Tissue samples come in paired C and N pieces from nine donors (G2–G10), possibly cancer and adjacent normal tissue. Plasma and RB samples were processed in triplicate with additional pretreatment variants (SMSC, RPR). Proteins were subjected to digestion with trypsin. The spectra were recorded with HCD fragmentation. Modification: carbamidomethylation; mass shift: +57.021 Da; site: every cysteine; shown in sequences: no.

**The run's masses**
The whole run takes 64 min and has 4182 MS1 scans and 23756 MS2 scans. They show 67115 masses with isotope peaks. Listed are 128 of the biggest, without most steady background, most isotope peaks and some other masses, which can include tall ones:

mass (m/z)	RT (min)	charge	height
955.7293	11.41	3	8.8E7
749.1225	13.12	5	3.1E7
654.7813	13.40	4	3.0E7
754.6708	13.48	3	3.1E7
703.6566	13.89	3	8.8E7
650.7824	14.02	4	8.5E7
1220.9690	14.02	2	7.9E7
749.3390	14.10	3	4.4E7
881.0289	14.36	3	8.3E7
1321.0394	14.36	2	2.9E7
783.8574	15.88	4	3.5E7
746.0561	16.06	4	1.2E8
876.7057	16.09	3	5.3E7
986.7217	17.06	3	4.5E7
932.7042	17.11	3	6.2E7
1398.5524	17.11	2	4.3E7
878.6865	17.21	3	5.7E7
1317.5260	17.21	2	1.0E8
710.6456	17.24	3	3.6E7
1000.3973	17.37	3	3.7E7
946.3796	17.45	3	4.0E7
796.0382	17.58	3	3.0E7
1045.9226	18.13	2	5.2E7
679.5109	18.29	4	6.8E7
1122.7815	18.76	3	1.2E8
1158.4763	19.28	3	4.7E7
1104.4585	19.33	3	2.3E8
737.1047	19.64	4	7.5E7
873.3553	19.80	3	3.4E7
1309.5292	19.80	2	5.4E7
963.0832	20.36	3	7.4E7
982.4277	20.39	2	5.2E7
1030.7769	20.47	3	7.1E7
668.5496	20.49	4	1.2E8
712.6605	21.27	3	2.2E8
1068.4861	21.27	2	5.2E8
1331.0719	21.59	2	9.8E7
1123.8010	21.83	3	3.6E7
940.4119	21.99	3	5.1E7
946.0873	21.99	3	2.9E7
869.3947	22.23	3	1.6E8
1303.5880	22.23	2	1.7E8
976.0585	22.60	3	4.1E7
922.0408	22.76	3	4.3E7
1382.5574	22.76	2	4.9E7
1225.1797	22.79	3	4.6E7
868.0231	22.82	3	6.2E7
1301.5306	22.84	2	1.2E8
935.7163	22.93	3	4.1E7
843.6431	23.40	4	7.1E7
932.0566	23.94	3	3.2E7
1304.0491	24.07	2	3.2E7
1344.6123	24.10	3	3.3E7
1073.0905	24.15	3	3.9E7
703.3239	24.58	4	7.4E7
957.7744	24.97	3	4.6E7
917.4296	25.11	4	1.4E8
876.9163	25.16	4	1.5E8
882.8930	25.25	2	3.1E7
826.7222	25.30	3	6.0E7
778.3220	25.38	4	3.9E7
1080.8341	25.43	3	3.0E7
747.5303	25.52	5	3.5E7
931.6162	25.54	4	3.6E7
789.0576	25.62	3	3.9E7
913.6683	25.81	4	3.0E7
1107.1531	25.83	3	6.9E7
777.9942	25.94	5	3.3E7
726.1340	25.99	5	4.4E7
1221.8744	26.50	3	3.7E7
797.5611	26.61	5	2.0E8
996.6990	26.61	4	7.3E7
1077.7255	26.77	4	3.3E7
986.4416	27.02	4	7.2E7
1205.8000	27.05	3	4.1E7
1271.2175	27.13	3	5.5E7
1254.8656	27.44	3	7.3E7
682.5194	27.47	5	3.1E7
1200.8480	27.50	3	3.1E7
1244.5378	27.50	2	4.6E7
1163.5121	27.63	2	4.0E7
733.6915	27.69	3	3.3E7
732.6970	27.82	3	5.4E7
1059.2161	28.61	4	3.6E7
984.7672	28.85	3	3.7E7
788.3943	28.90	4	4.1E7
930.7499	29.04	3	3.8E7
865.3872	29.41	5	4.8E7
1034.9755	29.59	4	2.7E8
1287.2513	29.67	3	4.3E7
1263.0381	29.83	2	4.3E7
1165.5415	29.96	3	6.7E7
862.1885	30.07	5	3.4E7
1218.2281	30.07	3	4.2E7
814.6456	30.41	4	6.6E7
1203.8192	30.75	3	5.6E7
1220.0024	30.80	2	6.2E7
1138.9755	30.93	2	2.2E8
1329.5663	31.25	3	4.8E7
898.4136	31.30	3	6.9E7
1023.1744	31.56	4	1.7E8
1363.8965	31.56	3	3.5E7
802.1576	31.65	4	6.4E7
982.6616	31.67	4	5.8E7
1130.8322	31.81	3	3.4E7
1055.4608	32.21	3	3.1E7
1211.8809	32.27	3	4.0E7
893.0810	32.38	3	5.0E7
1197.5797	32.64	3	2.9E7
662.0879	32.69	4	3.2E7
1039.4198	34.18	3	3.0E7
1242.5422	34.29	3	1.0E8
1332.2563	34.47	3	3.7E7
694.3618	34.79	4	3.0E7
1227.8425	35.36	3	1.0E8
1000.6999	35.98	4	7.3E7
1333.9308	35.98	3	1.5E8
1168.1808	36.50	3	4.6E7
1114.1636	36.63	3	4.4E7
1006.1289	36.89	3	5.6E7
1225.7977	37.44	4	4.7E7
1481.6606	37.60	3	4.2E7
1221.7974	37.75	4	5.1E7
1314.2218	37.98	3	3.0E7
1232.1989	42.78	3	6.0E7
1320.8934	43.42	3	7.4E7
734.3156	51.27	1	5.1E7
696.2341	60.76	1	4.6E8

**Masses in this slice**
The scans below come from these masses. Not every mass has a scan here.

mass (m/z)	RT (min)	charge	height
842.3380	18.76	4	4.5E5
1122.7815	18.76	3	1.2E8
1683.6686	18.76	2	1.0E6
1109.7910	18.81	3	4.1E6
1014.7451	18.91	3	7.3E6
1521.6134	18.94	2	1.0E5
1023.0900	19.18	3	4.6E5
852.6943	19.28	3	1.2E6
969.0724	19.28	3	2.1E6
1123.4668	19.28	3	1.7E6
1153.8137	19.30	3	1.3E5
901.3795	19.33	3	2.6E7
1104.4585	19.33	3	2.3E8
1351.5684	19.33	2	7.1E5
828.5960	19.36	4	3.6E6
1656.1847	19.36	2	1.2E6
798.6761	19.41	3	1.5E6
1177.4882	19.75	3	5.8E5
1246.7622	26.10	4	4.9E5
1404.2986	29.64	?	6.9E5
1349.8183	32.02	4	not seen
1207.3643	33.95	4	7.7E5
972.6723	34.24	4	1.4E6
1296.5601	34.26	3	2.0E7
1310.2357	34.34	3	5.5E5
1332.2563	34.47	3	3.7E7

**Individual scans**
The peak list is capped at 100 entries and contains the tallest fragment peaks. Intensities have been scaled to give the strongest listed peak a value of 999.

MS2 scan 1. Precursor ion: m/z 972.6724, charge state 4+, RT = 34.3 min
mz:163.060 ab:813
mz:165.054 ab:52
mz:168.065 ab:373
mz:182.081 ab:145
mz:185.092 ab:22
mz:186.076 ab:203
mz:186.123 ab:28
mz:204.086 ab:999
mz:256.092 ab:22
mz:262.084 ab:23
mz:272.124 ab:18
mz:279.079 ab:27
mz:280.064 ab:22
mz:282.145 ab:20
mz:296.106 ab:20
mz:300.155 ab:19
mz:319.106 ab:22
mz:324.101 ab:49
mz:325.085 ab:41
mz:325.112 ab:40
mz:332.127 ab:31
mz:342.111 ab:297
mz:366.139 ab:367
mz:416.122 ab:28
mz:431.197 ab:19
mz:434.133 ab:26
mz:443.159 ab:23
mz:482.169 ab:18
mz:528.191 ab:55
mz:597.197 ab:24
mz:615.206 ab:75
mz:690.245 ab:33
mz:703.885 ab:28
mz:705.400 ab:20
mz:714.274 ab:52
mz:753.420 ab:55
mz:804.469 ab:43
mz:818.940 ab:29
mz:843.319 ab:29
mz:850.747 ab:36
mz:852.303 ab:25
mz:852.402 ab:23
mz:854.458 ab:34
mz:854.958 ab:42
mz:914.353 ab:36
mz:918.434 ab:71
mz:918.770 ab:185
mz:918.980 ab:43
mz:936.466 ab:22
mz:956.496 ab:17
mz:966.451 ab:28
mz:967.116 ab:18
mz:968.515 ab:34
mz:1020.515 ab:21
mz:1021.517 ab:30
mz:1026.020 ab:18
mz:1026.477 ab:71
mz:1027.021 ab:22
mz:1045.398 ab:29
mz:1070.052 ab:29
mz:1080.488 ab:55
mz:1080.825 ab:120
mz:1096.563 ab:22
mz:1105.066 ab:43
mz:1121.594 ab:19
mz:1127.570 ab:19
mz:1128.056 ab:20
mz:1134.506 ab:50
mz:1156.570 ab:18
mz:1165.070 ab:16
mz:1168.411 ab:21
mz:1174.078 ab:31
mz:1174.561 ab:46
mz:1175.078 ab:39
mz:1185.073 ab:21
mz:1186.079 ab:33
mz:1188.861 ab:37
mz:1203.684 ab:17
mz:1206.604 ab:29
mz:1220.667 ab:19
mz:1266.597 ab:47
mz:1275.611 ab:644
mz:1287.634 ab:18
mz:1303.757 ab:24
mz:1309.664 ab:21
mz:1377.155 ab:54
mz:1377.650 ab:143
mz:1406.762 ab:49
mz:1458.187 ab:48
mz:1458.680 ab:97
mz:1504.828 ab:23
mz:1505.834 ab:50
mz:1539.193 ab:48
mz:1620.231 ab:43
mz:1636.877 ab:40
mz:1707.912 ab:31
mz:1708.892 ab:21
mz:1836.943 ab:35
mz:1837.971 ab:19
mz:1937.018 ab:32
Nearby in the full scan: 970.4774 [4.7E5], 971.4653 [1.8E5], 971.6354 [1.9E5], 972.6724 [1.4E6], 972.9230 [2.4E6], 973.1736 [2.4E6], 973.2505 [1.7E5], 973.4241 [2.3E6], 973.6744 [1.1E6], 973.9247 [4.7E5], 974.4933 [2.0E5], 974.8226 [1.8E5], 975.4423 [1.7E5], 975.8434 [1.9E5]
Match: LAGKPTHVN[Glycan:HexNAc2Hex7]VSVVMAEVDGTCY - 0.90
Identified fragments:
204.086 HexNAc
1275.611 Y1++
168.065 HexNAc-2H2O
366.139 HexHexNAc
342.111 y(2)
186.076 HexNAc-H2O
918.770 Y2+++ iso1
182.081 y(1)
1377.650 Y2++ iso1
1080.825 Y5+++ iso1
1458.680 Y3++ iso1
615.206 y(5)
918.434 Y2+++
1026.477 Y4+++
528.191 Hex2HexNAc
1080.488 Y5+++
1377.155 Y2++
714.274 y(6)
324.101 y(2)-H2O
1458.187 Y3++
1539.193 Y4++
1620.231 Y5++
804.469 b(8)
850.747 Y1+++
914.353 y(8)
1174.078 Y0++
332.127 internal MAE
843.319 y(7)
1045.398 y(9)
186.123 internal GK
434.133 internal DGTC
597.197 y(5)-H2O
262.084 internal TC
443.159 y(3)
1504.828 b(15)
319.106 internal GTC
705.400 b(7)
282.145 internal AEV-H2O
431.197 internal VMAE
300.155 internal AEV
272.124 internal VDG
482.169 y(4)-H2O
1203.684 b(12)

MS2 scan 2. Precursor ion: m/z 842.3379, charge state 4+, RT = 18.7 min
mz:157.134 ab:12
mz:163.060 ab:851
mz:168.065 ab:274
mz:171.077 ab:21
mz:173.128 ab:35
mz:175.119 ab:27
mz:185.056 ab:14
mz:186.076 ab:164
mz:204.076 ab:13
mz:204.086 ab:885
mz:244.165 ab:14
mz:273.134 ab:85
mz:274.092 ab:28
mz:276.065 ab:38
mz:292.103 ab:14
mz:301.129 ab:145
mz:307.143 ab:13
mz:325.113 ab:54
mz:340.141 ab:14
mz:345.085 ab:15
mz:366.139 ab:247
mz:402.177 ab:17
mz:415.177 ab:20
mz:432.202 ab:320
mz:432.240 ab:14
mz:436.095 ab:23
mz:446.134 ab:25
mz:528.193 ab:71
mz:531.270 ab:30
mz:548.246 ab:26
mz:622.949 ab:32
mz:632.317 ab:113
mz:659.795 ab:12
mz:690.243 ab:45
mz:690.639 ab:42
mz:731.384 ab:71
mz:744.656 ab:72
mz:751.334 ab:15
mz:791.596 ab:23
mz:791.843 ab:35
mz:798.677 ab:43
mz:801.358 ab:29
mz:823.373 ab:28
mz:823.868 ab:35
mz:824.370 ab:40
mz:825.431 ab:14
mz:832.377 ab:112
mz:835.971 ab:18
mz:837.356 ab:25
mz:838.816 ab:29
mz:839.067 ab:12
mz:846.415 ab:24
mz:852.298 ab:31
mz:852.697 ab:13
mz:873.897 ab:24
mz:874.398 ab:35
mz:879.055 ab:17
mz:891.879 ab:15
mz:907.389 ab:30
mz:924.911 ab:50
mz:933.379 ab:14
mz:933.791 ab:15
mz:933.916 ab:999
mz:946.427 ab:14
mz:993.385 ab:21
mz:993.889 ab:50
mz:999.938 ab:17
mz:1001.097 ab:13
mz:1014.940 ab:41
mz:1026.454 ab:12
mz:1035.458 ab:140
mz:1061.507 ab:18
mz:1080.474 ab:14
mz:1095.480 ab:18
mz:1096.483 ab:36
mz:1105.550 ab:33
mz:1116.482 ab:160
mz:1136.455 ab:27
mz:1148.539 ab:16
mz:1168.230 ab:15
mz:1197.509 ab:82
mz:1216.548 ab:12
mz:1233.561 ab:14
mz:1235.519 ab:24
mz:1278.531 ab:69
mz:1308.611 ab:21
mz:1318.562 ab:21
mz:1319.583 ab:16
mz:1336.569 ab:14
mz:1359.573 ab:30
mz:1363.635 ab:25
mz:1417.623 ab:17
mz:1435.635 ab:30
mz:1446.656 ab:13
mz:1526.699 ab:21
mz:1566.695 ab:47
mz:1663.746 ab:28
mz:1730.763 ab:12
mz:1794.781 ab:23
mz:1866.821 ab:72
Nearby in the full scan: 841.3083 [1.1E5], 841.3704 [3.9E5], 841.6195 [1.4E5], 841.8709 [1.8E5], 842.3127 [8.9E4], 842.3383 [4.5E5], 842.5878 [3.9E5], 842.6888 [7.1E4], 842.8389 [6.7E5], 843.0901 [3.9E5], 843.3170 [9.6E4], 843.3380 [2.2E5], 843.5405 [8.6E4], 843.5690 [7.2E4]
Match: HYTNSSQDVTVPCR with an N-glycan of about 1703 Da, composition not settled - 0.90
Identified fragments:
933.916 Y1++
204.086 HexNAc
432.202 y(3)
168.065 HexNAc-2H2O
366.139 HexHexNAc
186.076 HexNAc-H2O
1116.482 Y3++
301.129 b(2)
1035.458 Y2++
632.317 y(5)
832.377 Y0++
273.134 a(2)
1197.509 Y4++
744.656 Y3+++
1866.821 Y1
731.384 y(6)
528.193 Hex2HexNAc
1278.531 Y5++
798.677 Y4+++
690.639 Y2+++
622.949 Y1+++
531.270 y(4)
1663.746 Y0
175.119 y(1)
1363.635 y(12)
846.415 y(7)
1526.699 y(13)
415.177 y(3)-NH3
1061.507 y(9)
402.177 b(3)
1148.539 y(10)
933.379 b(8)
852.697 Y5+++

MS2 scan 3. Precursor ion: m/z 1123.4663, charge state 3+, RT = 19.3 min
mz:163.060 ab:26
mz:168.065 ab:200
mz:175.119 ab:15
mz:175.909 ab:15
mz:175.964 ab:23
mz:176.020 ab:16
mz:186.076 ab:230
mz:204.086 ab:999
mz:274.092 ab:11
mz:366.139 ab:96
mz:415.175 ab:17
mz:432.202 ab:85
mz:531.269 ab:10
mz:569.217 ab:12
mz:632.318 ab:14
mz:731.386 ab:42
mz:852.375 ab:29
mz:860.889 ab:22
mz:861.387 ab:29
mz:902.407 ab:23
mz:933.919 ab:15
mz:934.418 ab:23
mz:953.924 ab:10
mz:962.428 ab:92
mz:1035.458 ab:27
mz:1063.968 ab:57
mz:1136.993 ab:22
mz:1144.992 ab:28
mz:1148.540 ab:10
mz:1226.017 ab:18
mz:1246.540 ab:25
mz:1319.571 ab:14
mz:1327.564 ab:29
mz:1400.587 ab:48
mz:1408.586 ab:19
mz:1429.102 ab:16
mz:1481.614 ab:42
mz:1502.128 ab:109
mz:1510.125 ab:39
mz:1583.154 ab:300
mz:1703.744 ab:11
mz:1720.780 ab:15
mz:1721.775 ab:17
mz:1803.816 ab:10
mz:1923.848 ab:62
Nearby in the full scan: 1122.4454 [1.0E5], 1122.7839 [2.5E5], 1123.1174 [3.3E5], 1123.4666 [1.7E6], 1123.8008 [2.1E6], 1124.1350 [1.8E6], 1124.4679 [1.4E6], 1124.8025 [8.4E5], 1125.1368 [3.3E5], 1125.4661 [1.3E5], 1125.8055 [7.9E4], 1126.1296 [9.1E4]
Match: HYTN[Glycan:HexNAc6Hex3]SSQDVTVPCR - 0.90
Identified fragments:
204.086 HexNAc
186.076 HexNAc-H2O
168.065 HexNAc-2H2O
366.139 HexHexNAc
432.202 y(3)
731.386 y(6)
1035.458 Y2++
934.418 Y1++ iso1
415.175 y(3)-NH3
175.119 y(1)
933.919 Y1++
632.318 y(5)
531.269 y(4)
1148.540 y(10)

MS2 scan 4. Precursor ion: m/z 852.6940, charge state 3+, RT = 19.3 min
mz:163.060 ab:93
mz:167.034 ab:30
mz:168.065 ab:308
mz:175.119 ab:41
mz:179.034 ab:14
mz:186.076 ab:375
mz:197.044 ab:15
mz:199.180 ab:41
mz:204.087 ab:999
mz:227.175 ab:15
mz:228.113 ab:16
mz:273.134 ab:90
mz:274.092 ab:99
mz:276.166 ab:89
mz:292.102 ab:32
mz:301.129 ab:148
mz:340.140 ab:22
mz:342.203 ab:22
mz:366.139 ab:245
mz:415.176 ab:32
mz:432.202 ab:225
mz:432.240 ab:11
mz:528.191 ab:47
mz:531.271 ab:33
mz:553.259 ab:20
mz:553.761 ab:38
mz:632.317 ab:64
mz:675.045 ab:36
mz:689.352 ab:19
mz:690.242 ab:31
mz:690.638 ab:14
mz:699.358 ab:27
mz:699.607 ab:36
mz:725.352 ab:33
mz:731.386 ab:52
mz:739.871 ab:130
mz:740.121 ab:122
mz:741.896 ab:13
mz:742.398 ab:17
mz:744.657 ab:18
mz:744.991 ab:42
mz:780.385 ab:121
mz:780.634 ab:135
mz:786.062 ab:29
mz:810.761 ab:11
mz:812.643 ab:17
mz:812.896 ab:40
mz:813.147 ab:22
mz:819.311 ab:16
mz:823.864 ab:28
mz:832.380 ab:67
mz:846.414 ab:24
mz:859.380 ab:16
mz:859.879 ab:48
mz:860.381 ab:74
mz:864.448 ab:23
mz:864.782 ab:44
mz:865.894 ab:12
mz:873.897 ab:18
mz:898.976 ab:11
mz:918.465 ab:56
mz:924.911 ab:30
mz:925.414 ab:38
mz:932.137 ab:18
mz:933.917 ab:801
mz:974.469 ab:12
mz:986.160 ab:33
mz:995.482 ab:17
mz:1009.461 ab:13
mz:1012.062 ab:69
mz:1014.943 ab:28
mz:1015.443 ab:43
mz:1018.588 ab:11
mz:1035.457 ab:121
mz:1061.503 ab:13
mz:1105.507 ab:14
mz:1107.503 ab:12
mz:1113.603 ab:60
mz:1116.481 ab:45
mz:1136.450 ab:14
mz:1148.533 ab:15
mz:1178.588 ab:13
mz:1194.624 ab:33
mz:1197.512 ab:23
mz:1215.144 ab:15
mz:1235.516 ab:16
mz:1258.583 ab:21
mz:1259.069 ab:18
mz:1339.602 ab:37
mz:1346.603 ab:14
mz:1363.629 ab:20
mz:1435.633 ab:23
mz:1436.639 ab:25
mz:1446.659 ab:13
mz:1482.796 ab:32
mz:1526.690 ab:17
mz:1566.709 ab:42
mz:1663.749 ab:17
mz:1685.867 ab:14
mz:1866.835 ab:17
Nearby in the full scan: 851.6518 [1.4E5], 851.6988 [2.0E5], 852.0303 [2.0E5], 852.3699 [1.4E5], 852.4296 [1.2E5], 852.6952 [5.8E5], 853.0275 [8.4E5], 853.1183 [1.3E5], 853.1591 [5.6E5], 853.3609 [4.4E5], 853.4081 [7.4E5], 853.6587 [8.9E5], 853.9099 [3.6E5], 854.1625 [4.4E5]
Match: HYTNSSQDVTVPCR carrying about 892 Da of N-glycan of unsettled composition - 0.90
Identified fragments:
204.087 HexNAc
933.917 Y1++
186.076 HexNAc-H2O
168.065 HexNAc-2H2O
366.139 HexHexNAc
432.202 y(3)
301.129 b(2)
1035.457 Y2++
273.134 a(2)
832.380 Y0++
632.317 y(5)
731.386 y(6)
528.191 Hex2HexNAc
744.991 Y3+++ iso1
175.119 y(1)
531.271 y(4)
415.176 y(3)-NH3
846.414 y(7)
1197.512 Y4++
1363.629 y(12)
744.657 Y3+++
1526.690 y(13)
1866.835 Y1
1663.749 Y0
1148.533 y(10)
1346.603 y(12)-NH3
690.638 Y2+++
1061.503 y(9)
974.469 y(8)

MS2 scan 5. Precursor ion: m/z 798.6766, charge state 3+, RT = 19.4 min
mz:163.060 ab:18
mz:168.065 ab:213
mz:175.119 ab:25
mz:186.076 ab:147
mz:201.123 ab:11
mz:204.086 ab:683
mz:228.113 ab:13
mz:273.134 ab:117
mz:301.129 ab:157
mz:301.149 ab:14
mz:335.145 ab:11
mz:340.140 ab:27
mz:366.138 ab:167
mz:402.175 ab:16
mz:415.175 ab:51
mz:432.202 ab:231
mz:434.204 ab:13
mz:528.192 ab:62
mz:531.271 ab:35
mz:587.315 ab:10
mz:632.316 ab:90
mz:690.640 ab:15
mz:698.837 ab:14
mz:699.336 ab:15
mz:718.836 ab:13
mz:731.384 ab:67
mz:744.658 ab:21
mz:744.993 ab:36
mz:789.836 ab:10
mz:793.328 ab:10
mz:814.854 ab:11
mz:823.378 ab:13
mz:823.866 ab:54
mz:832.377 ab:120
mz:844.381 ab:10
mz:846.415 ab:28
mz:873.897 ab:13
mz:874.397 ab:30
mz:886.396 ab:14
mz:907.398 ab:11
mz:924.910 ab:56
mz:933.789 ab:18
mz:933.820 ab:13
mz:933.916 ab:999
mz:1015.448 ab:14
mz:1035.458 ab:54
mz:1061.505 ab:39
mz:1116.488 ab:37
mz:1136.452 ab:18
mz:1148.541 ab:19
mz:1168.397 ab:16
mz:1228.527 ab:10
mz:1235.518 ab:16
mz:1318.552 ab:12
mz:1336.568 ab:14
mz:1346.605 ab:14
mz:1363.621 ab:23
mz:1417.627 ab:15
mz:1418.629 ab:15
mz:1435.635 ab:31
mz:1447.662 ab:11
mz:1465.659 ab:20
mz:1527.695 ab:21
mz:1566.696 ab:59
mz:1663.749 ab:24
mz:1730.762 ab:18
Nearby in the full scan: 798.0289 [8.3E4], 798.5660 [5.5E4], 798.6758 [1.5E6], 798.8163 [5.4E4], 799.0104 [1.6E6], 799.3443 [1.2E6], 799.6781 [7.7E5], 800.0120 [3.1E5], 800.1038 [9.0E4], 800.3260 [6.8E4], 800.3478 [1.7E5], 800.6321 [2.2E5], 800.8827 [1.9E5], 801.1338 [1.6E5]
Match: HYTN[Glycan:HexNAc2Hex2]SSQDVTVPCR - 0.90
Identified fragments:
933.916 Y1++
204.086 HexNAc
432.202 y(3)
168.065 HexNAc-2H2O
366.138 HexHexNAc
301.129 b(2)
186.076 HexNAc-H2O
832.377 Y0++
273.134 a(2)
632.316 y(5)
731.384 y(6)
528.192 Hex2HexNAc
1035.458 Y2++
415.175 y(3)-NH3
1061.505 y(9)
1116.488 Y3++
744.993 Y3+++ iso1
531.271 y(4)
846.415 y(7)
175.119 y(1)
1663.749 Y0
1363.621 y(12)
744.658 Y3+++
1148.541 y(10)
402.175 b(3)
690.640 Y2+++
1346.605 y(12)-NH3
335.145 y(2)
201.123 internal VT

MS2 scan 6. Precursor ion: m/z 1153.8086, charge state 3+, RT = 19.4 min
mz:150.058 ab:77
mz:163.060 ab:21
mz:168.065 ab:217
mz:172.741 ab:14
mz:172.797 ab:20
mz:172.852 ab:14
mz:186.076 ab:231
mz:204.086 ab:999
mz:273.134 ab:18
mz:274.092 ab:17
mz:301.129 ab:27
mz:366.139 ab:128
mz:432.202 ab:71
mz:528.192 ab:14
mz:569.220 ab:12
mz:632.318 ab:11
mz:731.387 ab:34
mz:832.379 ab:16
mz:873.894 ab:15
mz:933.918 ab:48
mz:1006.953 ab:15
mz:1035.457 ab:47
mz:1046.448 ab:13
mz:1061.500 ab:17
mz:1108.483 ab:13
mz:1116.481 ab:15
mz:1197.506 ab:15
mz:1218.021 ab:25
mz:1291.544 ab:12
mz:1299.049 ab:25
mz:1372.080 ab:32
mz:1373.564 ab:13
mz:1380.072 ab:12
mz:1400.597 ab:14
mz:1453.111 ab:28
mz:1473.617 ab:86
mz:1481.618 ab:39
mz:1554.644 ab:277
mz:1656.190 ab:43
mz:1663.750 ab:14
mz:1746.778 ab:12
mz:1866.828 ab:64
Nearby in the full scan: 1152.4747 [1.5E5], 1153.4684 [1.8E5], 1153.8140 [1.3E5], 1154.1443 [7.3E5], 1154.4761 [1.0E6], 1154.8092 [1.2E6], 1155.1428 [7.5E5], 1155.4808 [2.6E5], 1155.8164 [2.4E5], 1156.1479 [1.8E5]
Match: HYTNSSQDVTVPCR carrying about 1794 Da of N-glycan of unsettled composition, taking the precursor as the M+2 isotope peak - 0.90
Identified fragments:
204.086 HexNAc
186.076 HexNAc-H2O
168.065 HexNAc-2H2O
366.139 HexHexNAc
432.202 y(3)
1866.828 Y1
933.918 Y1++
1035.457 Y2++
731.387 y(6)
301.129 b(2)
273.134 a(2)
1061.500 y(9)
832.379 Y0++
1006.953 Y1+Fuc++
1197.506 Y4++
528.192 Hex2HexNAc
1663.750 Y0
1108.483 Y2+Fuc++
632.318 y(5)

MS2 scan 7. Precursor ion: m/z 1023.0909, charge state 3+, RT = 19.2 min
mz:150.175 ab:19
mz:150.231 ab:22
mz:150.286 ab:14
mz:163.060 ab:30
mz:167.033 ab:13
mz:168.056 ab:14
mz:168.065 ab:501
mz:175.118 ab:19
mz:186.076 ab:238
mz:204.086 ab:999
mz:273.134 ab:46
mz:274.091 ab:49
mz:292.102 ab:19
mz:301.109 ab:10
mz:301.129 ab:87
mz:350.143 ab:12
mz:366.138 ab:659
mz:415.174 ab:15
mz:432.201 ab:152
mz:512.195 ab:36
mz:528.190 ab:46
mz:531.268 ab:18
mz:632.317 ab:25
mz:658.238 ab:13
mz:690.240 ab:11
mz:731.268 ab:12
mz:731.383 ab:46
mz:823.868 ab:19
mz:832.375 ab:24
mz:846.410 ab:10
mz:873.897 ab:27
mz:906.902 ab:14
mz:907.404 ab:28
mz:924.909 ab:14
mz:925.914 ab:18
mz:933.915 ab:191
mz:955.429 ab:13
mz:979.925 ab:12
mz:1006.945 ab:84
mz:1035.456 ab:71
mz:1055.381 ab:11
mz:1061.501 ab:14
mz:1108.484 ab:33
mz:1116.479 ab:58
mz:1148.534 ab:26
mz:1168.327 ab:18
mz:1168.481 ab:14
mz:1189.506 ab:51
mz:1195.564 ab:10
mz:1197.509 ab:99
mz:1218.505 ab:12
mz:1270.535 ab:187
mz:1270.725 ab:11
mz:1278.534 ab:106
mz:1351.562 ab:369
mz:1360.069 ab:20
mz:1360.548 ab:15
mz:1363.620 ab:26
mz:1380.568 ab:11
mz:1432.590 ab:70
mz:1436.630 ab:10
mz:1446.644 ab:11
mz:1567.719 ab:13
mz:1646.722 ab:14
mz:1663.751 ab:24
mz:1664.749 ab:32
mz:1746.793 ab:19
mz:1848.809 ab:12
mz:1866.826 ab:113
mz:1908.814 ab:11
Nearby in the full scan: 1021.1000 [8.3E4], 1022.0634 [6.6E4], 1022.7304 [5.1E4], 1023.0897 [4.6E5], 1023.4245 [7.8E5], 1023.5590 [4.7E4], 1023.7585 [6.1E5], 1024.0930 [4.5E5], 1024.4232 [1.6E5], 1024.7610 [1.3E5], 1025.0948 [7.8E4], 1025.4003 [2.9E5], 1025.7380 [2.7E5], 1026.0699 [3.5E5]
Match: HYTNSSQDVTVPCR carrying about 1404 Da of N-glycan of unsettled composition - 0.90
Identified fragments:
204.086 HexNAc
366.138 HexHexNAc
168.065 HexNAc-2H2O
186.076 HexNAc-H2O
933.915 Y1++
432.201 y(3)
1866.826 Y1
1278.534 Y5++
1197.509 Y4++
301.129 b(2)
1006.945 Y1+Fuc++
1035.456 Y2++
273.134 a(2)
528.190 Hex2HexNAc
731.383 y(6)
512.195 HexHexNAcFuc
1108.484 Y2+Fuc++
1664.749 Y0 iso1
1363.620 y(12)
1148.534 y(10)
632.317 y(5)
832.375 Y0++
1663.751 Y0
175.118 y(1)
531.268 y(4)
415.174 y(3)-NH3
1061.501 y(9)
846.410 y(7)

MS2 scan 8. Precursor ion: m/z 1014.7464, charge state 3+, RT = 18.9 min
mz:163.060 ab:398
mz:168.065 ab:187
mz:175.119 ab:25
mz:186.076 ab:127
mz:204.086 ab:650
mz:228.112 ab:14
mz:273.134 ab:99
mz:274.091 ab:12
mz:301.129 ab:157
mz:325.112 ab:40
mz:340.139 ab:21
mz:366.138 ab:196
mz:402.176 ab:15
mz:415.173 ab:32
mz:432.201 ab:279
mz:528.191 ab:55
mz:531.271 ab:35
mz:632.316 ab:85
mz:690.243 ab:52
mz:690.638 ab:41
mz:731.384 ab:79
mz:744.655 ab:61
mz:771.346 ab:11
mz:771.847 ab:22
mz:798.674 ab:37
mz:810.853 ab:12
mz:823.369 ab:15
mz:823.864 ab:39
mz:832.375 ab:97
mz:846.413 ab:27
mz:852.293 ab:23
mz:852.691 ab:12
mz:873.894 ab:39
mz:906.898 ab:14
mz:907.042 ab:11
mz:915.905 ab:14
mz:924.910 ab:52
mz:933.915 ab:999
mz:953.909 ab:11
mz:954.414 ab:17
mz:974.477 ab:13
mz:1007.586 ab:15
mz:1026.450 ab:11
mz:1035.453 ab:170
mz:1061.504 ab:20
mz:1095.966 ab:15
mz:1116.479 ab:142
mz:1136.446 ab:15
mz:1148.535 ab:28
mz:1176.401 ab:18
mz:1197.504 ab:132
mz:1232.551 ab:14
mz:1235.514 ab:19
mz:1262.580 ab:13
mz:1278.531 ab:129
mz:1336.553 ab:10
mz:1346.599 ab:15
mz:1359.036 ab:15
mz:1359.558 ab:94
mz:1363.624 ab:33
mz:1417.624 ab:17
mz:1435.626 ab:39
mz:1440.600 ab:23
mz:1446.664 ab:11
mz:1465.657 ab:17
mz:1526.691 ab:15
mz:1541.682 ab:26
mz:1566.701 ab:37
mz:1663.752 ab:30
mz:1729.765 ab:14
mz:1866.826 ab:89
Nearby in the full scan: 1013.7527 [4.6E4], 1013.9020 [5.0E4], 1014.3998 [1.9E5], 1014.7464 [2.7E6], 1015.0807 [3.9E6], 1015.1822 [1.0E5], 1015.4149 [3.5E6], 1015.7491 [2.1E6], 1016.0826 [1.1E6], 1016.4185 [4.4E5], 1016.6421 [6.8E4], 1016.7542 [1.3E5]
Match: HYTN[Glycan:HexNAc2Hex6]SSQDVTVPCR - 0.90
Identified fragments:
933.915 Y1++
204.086 HexNAc
432.201 y(3)
366.138 HexHexNAc
168.065 HexNAc-2H2O
1035.453 Y2++
301.129 b(2)
1197.504 Y4++
1278.531 Y5++
186.076 HexNAc-H2O
273.134 a(2)
832.375 Y0++
1866.826 Y1
632.316 y(5)
731.384 y(6)
744.655 Y3+++
528.191 Hex2HexNAc
690.638 Y2+++
798.674 Y4+++
531.271 y(4)
1363.624 y(12)
415.173 y(3)-NH3
1663.752 Y0
1148.535 y(10)
846.413 y(7)
175.119 y(1)
1061.504 y(9)
1526.691 y(13)
402.176 b(3)
1346.599 y(12)-NH3
1232.551 b(11)
1262.580 y(11)
974.477 y(8)
852.691 Y5+++

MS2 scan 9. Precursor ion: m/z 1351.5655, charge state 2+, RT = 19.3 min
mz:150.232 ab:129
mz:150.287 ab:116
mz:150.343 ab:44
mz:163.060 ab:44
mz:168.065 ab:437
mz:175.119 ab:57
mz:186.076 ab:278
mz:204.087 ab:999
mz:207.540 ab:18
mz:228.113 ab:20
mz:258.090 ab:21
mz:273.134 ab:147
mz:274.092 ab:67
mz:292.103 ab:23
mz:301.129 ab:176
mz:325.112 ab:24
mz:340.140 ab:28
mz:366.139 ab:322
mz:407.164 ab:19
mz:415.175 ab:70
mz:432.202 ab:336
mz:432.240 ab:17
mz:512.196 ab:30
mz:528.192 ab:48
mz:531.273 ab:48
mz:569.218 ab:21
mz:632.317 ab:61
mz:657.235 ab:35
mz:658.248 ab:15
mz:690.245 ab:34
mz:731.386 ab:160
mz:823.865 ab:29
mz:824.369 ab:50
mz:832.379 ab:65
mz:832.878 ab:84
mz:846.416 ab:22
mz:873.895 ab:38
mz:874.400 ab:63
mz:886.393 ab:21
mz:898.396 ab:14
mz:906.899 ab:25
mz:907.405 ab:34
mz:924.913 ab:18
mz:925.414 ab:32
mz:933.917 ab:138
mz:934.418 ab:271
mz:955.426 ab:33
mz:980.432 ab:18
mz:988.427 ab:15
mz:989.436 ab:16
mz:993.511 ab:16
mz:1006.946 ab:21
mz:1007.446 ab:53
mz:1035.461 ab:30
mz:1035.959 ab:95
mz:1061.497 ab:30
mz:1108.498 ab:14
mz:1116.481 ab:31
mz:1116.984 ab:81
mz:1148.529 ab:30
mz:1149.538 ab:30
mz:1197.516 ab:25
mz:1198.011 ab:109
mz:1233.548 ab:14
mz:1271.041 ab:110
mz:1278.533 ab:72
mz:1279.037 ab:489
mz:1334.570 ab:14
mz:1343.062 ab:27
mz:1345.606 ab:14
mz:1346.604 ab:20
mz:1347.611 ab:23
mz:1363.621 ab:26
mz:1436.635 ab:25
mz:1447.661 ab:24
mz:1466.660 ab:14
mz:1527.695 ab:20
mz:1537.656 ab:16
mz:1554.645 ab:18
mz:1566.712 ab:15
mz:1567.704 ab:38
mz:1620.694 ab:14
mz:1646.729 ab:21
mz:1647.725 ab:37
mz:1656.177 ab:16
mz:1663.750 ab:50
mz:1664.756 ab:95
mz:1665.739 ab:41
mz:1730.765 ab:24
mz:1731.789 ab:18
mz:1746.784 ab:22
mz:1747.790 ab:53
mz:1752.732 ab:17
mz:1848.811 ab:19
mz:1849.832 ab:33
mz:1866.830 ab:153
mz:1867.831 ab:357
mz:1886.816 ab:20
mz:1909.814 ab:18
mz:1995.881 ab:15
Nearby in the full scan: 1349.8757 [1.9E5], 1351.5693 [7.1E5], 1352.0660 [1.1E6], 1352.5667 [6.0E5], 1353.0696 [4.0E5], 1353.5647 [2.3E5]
Match: HYTN[Glycan:HexNAc2Hex3Fuc1]SSQDVTVPCR - 0.90
Identified fragments:
204.087 HexNAc
168.065 HexNAc-2H2O
432.202 y(3)
366.139 HexHexNAc
186.076 HexNAc-H2O
934.418 Y1++ iso1
301.129 b(2)
731.386 y(6)
1866.830 Y1
273.134 a(2)
933.917 Y1++
1664.756 Y0 iso1
832.878 Y0++ iso1
1278.533 Y5++
415.175 y(3)-NH3
832.379 Y0++
632.317 y(5)
175.119 y(1)
1663.750 Y0
531.273 y(4)
528.192 Hex2HexNAc
1061.497 y(9)
1149.538 y(10) iso1
1035.461 Y2++
512.196 HexHexNAcFuc
1148.529 y(10)
1363.621 y(12)
1197.516 Y4++
1347.611 y(12)-NH3 iso1
846.416 y(7)
258.090 internal PC
1006.946 Y1+Fuc++
1346.604 y(12)-NH3
1108.498 Y2+Fuc++
1345.606 y(12)-H2O

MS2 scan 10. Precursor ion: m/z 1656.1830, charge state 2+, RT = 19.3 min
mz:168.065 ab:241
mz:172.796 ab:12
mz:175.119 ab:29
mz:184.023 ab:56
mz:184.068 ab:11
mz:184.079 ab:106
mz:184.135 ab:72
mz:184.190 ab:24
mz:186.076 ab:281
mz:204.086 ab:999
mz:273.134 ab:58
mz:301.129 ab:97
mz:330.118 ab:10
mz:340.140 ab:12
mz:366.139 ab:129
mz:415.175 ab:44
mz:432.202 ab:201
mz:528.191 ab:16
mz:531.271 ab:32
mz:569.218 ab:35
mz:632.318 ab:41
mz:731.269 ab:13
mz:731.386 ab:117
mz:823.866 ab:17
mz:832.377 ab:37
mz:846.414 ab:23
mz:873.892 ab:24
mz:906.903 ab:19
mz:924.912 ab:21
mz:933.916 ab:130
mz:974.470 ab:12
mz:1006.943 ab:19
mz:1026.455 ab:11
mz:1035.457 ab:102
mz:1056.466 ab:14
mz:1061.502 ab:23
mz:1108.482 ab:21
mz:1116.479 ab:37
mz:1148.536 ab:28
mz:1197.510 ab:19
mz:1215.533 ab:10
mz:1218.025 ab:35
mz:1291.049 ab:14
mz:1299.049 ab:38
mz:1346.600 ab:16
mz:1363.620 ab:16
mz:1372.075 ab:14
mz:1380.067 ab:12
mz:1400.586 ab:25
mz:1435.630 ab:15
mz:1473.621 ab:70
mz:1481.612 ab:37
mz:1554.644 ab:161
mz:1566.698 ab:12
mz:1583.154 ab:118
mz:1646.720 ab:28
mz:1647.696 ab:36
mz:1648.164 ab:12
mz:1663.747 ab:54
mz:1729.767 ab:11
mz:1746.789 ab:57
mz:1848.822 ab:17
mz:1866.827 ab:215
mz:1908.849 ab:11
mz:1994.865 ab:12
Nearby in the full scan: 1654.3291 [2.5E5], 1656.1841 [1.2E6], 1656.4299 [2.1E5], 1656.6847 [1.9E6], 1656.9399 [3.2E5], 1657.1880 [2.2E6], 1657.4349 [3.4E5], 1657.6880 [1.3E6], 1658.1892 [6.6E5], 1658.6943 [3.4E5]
Match: HYTNSSQDVTVPCR, glycosylated (about 1648 Da of glycan, composition uncertain) - 0.90
Identified fragments:
204.086 HexNAc
186.076 HexNAc-H2O
168.065 HexNAc-2H2O
1866.827 Y1
432.202 y(3)
933.916 Y1++
366.139 HexHexNAc
731.386 y(6)
1035.457 Y2++
301.129 b(2)
273.134 a(2)
1663.747 Y0
415.175 y(3)-NH3
632.318 y(5)
832.377 Y0++
531.271 y(4)
175.119 y(1)
1148.536 y(10)
846.414 y(7)
1061.502 y(9)
1108.482 Y2+Fuc++
1197.510 Y4++
1006.943 Y1+Fuc++
528.191 Hex2HexNAc
1363.620 y(12)
1346.600 y(12)-NH3
974.470 y(8)
1215.533 b(11)-NH3

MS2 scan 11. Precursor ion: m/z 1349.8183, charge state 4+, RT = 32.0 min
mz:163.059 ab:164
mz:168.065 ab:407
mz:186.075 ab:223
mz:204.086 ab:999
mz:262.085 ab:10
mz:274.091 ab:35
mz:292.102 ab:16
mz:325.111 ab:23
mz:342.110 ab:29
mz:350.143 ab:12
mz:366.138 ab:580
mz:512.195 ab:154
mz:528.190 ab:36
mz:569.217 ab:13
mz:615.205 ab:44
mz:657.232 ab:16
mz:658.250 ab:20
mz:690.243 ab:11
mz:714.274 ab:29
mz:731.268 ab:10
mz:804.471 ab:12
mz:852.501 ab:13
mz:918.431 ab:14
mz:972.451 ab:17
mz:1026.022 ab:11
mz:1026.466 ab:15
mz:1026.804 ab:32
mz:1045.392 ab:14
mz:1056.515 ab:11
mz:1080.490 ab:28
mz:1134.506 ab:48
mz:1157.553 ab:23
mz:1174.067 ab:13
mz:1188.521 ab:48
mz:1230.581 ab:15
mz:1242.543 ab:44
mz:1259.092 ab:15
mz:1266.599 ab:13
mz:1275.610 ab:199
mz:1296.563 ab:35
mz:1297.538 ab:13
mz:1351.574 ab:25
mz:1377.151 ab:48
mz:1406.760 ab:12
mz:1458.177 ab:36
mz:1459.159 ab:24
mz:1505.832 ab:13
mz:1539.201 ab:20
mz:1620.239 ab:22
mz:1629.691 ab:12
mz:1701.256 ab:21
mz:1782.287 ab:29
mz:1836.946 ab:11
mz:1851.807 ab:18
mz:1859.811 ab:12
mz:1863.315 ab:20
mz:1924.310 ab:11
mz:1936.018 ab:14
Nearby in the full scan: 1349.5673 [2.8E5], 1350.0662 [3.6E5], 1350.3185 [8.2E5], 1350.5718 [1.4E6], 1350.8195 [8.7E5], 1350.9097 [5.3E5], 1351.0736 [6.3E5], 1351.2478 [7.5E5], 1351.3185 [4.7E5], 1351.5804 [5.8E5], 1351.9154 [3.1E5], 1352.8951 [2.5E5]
Match: LAGKPTHVN[Glycan:HexNAc6Hex5Fuc1NeuAc3]VSVVMAEVDGTCY isolated at M+1 - 0.90
Identified fragments:
204.086 HexNAc
366.138 HexHexNAc
168.065 HexNAc-2H2O
186.075 HexNAc-H2O
1275.610 Y1++
512.195 HexHexNAcFuc
1377.151 Y2++
615.205 y(5)
528.190 Hex2HexNAc
1458.177 Y3++
274.091 NeuAc-H2O
1026.804 Y4+++ iso1
714.274 y(6)
342.110 y(2)
1080.490 Y5+++
1620.239 Y5++
1539.201 Y4++
972.451 Y3+++
657.232 HexHexNAcNeuAc
292.102 NeuAc
1026.466 Y4+++
1045.392 y(9)
918.431 Y2+++
1174.067 Y0++
804.471 b(8)
262.085 internal TC

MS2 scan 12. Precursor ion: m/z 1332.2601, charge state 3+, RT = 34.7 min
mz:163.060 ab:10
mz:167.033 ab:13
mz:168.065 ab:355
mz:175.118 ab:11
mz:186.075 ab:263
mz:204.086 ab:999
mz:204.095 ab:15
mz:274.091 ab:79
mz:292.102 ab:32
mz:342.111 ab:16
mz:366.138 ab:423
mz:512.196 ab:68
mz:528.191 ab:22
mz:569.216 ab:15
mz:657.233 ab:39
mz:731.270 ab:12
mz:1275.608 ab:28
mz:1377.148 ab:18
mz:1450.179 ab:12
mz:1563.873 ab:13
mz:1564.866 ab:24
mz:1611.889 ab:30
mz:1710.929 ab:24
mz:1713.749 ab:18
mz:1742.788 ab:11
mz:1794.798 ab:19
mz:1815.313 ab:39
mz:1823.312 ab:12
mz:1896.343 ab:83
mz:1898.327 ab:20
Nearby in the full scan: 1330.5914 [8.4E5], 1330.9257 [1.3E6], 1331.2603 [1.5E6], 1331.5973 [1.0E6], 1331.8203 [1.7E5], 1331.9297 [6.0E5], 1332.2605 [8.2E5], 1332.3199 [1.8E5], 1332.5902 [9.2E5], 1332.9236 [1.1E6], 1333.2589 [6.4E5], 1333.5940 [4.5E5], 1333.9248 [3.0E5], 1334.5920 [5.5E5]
Match: unassigned

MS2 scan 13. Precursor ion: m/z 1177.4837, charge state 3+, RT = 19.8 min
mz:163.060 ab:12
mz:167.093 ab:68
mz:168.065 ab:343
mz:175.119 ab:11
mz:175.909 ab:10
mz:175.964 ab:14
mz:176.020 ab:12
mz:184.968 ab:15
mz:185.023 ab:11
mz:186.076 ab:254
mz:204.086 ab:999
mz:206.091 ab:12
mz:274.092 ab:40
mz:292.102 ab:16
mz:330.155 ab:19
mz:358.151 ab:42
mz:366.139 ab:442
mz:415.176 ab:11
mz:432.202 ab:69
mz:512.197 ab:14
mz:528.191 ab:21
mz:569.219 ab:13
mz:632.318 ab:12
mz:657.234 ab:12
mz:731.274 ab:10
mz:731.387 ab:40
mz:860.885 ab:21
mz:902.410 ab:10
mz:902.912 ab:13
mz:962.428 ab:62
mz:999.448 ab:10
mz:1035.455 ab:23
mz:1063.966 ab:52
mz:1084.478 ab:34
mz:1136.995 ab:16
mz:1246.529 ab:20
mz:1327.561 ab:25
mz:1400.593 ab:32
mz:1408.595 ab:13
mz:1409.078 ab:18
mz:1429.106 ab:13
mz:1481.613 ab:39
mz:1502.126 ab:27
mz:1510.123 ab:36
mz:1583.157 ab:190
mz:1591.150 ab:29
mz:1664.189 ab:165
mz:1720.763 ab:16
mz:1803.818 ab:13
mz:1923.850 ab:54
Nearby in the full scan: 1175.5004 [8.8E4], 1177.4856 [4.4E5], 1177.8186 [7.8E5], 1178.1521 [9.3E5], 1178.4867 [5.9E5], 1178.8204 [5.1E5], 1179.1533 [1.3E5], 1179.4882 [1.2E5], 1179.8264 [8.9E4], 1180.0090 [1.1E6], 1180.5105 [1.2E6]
Match: no confident match

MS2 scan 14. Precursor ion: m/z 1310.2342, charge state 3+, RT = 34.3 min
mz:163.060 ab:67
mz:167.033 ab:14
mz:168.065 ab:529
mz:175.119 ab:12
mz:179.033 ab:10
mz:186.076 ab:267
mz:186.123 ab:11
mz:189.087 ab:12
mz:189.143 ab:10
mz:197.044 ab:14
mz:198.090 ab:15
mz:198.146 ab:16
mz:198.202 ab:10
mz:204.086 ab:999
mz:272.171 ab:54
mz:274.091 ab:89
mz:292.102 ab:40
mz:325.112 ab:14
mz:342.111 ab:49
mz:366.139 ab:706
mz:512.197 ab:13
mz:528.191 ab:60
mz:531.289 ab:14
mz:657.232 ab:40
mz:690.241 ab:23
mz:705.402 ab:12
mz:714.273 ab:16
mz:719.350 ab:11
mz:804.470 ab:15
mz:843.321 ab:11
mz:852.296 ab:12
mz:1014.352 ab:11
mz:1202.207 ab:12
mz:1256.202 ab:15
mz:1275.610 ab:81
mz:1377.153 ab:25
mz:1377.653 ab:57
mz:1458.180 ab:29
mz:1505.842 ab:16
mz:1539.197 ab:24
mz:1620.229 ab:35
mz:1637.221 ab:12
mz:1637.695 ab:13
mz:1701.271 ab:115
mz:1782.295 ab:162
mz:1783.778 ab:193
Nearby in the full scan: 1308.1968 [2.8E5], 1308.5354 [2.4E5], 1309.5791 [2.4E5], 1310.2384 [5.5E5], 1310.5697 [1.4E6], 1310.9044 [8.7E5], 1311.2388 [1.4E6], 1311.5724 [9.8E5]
Match: LAGKPTHVNVSVVMAEVDGTCY plus an N-glycan near 1582 Da; its composition is open - 0.90
Identified fragments:
204.086 HexNAc
366.139 HexHexNAc
168.065 HexNAc-2H2O
186.076 HexNAc-H2O
1275.610 Y1++
528.191 Hex2HexNAc
1377.653 Y2++ iso1
342.111 y(2)
1620.229 Y5++
1458.180 Y3++
1377.153 Y2++
1539.197 Y4++
714.273 y(6)
804.470 b(8)
705.402 b(7)
843.321 y(7)
186.123 internal GK

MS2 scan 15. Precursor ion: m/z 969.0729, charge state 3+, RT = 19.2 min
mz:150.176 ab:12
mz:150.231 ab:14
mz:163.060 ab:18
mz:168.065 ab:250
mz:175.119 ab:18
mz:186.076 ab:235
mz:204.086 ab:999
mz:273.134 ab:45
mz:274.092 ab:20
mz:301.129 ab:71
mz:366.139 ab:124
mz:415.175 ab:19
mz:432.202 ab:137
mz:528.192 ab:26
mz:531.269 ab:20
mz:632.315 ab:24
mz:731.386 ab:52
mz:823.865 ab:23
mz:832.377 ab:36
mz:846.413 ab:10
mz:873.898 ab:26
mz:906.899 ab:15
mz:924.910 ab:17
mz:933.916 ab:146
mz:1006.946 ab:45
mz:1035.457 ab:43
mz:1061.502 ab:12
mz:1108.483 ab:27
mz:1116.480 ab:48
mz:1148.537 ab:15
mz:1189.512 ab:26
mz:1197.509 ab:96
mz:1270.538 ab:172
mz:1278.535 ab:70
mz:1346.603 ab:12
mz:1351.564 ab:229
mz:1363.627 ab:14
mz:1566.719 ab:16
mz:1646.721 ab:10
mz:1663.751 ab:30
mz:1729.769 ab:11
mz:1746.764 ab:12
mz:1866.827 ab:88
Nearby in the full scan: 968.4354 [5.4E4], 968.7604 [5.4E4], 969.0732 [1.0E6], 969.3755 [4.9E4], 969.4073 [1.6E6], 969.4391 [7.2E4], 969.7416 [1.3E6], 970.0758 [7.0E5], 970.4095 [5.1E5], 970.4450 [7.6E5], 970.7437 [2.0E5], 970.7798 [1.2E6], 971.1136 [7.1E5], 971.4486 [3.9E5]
Match: HYTN[Glycan:HexNAc3Hex3Fuc1]SSQDVTVPCR - 0.90
Identified fragments:
204.086 HexNAc
168.065 HexNAc-2H2O
186.076 HexNAc-H2O
933.916 Y1++
432.202 y(3)
366.139 HexHexNAc
1197.509 Y4++
1866.827 Y1
301.129 b(2)
1278.535 Y5++
731.386 y(6)
1006.946 Y1+Fuc++
273.134 a(2)
1035.457 Y2++
832.377 Y0++
1663.751 Y0
1108.483 Y2+Fuc++
528.192 Hex2HexNAc
632.315 y(5)
531.269 y(4)
415.175 y(3)-NH3
175.119 y(1)
1148.537 y(10)
1363.627 y(12)
1061.502 y(9)
1346.603 y(12)-NH3
846.413 y(7)

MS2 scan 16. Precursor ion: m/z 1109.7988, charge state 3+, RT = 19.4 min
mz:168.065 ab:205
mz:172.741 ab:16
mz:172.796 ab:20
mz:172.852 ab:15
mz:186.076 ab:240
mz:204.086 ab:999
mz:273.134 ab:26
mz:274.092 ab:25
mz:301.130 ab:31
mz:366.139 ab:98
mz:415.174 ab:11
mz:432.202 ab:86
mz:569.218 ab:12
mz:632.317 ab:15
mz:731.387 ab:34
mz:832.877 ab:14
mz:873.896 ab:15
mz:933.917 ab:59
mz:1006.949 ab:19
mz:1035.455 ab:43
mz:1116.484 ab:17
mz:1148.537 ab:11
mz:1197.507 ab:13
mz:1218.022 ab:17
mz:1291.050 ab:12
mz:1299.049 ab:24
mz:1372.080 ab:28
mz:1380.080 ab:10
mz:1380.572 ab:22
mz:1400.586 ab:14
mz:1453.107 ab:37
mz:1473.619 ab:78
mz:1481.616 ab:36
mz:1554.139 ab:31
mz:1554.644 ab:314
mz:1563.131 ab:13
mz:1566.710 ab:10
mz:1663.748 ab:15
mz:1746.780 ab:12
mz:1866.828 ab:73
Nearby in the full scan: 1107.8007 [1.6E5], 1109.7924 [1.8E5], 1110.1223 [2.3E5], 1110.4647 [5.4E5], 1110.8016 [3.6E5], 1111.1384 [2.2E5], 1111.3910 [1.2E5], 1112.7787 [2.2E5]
Match: HYTNSSQDVTVPCR with an N-glycan of about 1664 Da, composition not settled - 0.90
Identified fragments:
204.086 HexNAc
186.076 HexNAc-H2O
168.065 HexNAc-2H2O
366.139 HexHexNAc
432.202 y(3)
1866.828 Y1
933.917 Y1++
1035.455 Y2++
731.387 y(6)
301.130 b(2)
273.134 a(2)
1116.484 Y3++
1663.748 Y0
632.317 y(5)
1197.507 Y4++
1148.537 y(10)
415.174 y(3)-NH3

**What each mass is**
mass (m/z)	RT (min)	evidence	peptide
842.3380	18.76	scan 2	HYTNSSQDVTVPCR plus an N-glycan near 1703 Da; its composition is open
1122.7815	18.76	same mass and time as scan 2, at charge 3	HYTNSSQDVTVPCR, glycosylated (about 1703 Da of glycan, composition uncertain)
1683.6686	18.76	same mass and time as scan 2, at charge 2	HYTNSSQDVTVPCR, glycosylated (about 1703 Da of glycan, composition uncertain)
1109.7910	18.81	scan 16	HYTNSSQDVTVPCR plus an N-glycan near 1664 Da; its composition is open
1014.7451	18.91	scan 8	HYTN[Glycan:HexNAc2Hex6]SSQDVTVPCR
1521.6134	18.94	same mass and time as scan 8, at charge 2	HYTN[Glycan:HexNAc2Hex6]SSQDVTVPCR
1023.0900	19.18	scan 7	HYTNSSQDVTVPCR with an N-glycan of about 1404 Da, composition not settled
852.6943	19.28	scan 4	HYTNSSQDVTVPCR carrying about 892 Da of N-glycan of unsettled composition
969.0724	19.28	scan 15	HYTN[Glycan:HexNAc3Hex3Fuc1]SSQDVTVPCR
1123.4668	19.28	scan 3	HYTN[Glycan:HexNAc6Hex3]SSQDVTVPCR
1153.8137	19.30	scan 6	HYTNSSQDVTVPCR carrying about 1794 Da of N-glycan of unsettled composition, taking the precursor as the M+2 isotope peak
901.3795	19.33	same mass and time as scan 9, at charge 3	HYTN[Glycan:HexNAc2Hex3Fuc1]SSQDVTVPCR
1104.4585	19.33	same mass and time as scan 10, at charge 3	HYTNSSQDVTVPCR, glycosylated (about 1648 Da of glycan, composition uncertain)
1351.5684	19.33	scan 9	HYTN[Glycan:HexNAc2Hex3Fuc1]SSQDVTVPCR
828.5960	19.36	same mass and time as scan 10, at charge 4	HYTNSSQDVTVPCR carrying about 1648 Da of N-glycan of unsettled composition
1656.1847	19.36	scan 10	HYTNSSQDVTVPCR plus an N-glycan near 1648 Da; its composition is open
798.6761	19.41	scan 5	HYTN[Glycan:HexNAc2Hex2]SSQDVTVPCR
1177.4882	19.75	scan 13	unassigned
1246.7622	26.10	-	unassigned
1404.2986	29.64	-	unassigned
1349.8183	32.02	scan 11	LAGKPTHVN[Glycan:HexNAc6Hex5Fuc1NeuAc3]VSVVMAEVDGTCY isolated at M+1
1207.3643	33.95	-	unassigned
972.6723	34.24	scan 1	LAGKPTHVN[Glycan:HexNAc2Hex7]VSVVMAEVDGTCY
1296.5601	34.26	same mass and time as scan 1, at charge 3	LAGKPTHVN[Glycan:HexNAc2Hex7]VSVVMAEVDGTCY
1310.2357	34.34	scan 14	LAGKPTHVNVSVVMAEVDGTCY plus an N-glycan near 1582 Da; its composition is open
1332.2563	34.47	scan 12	unassigned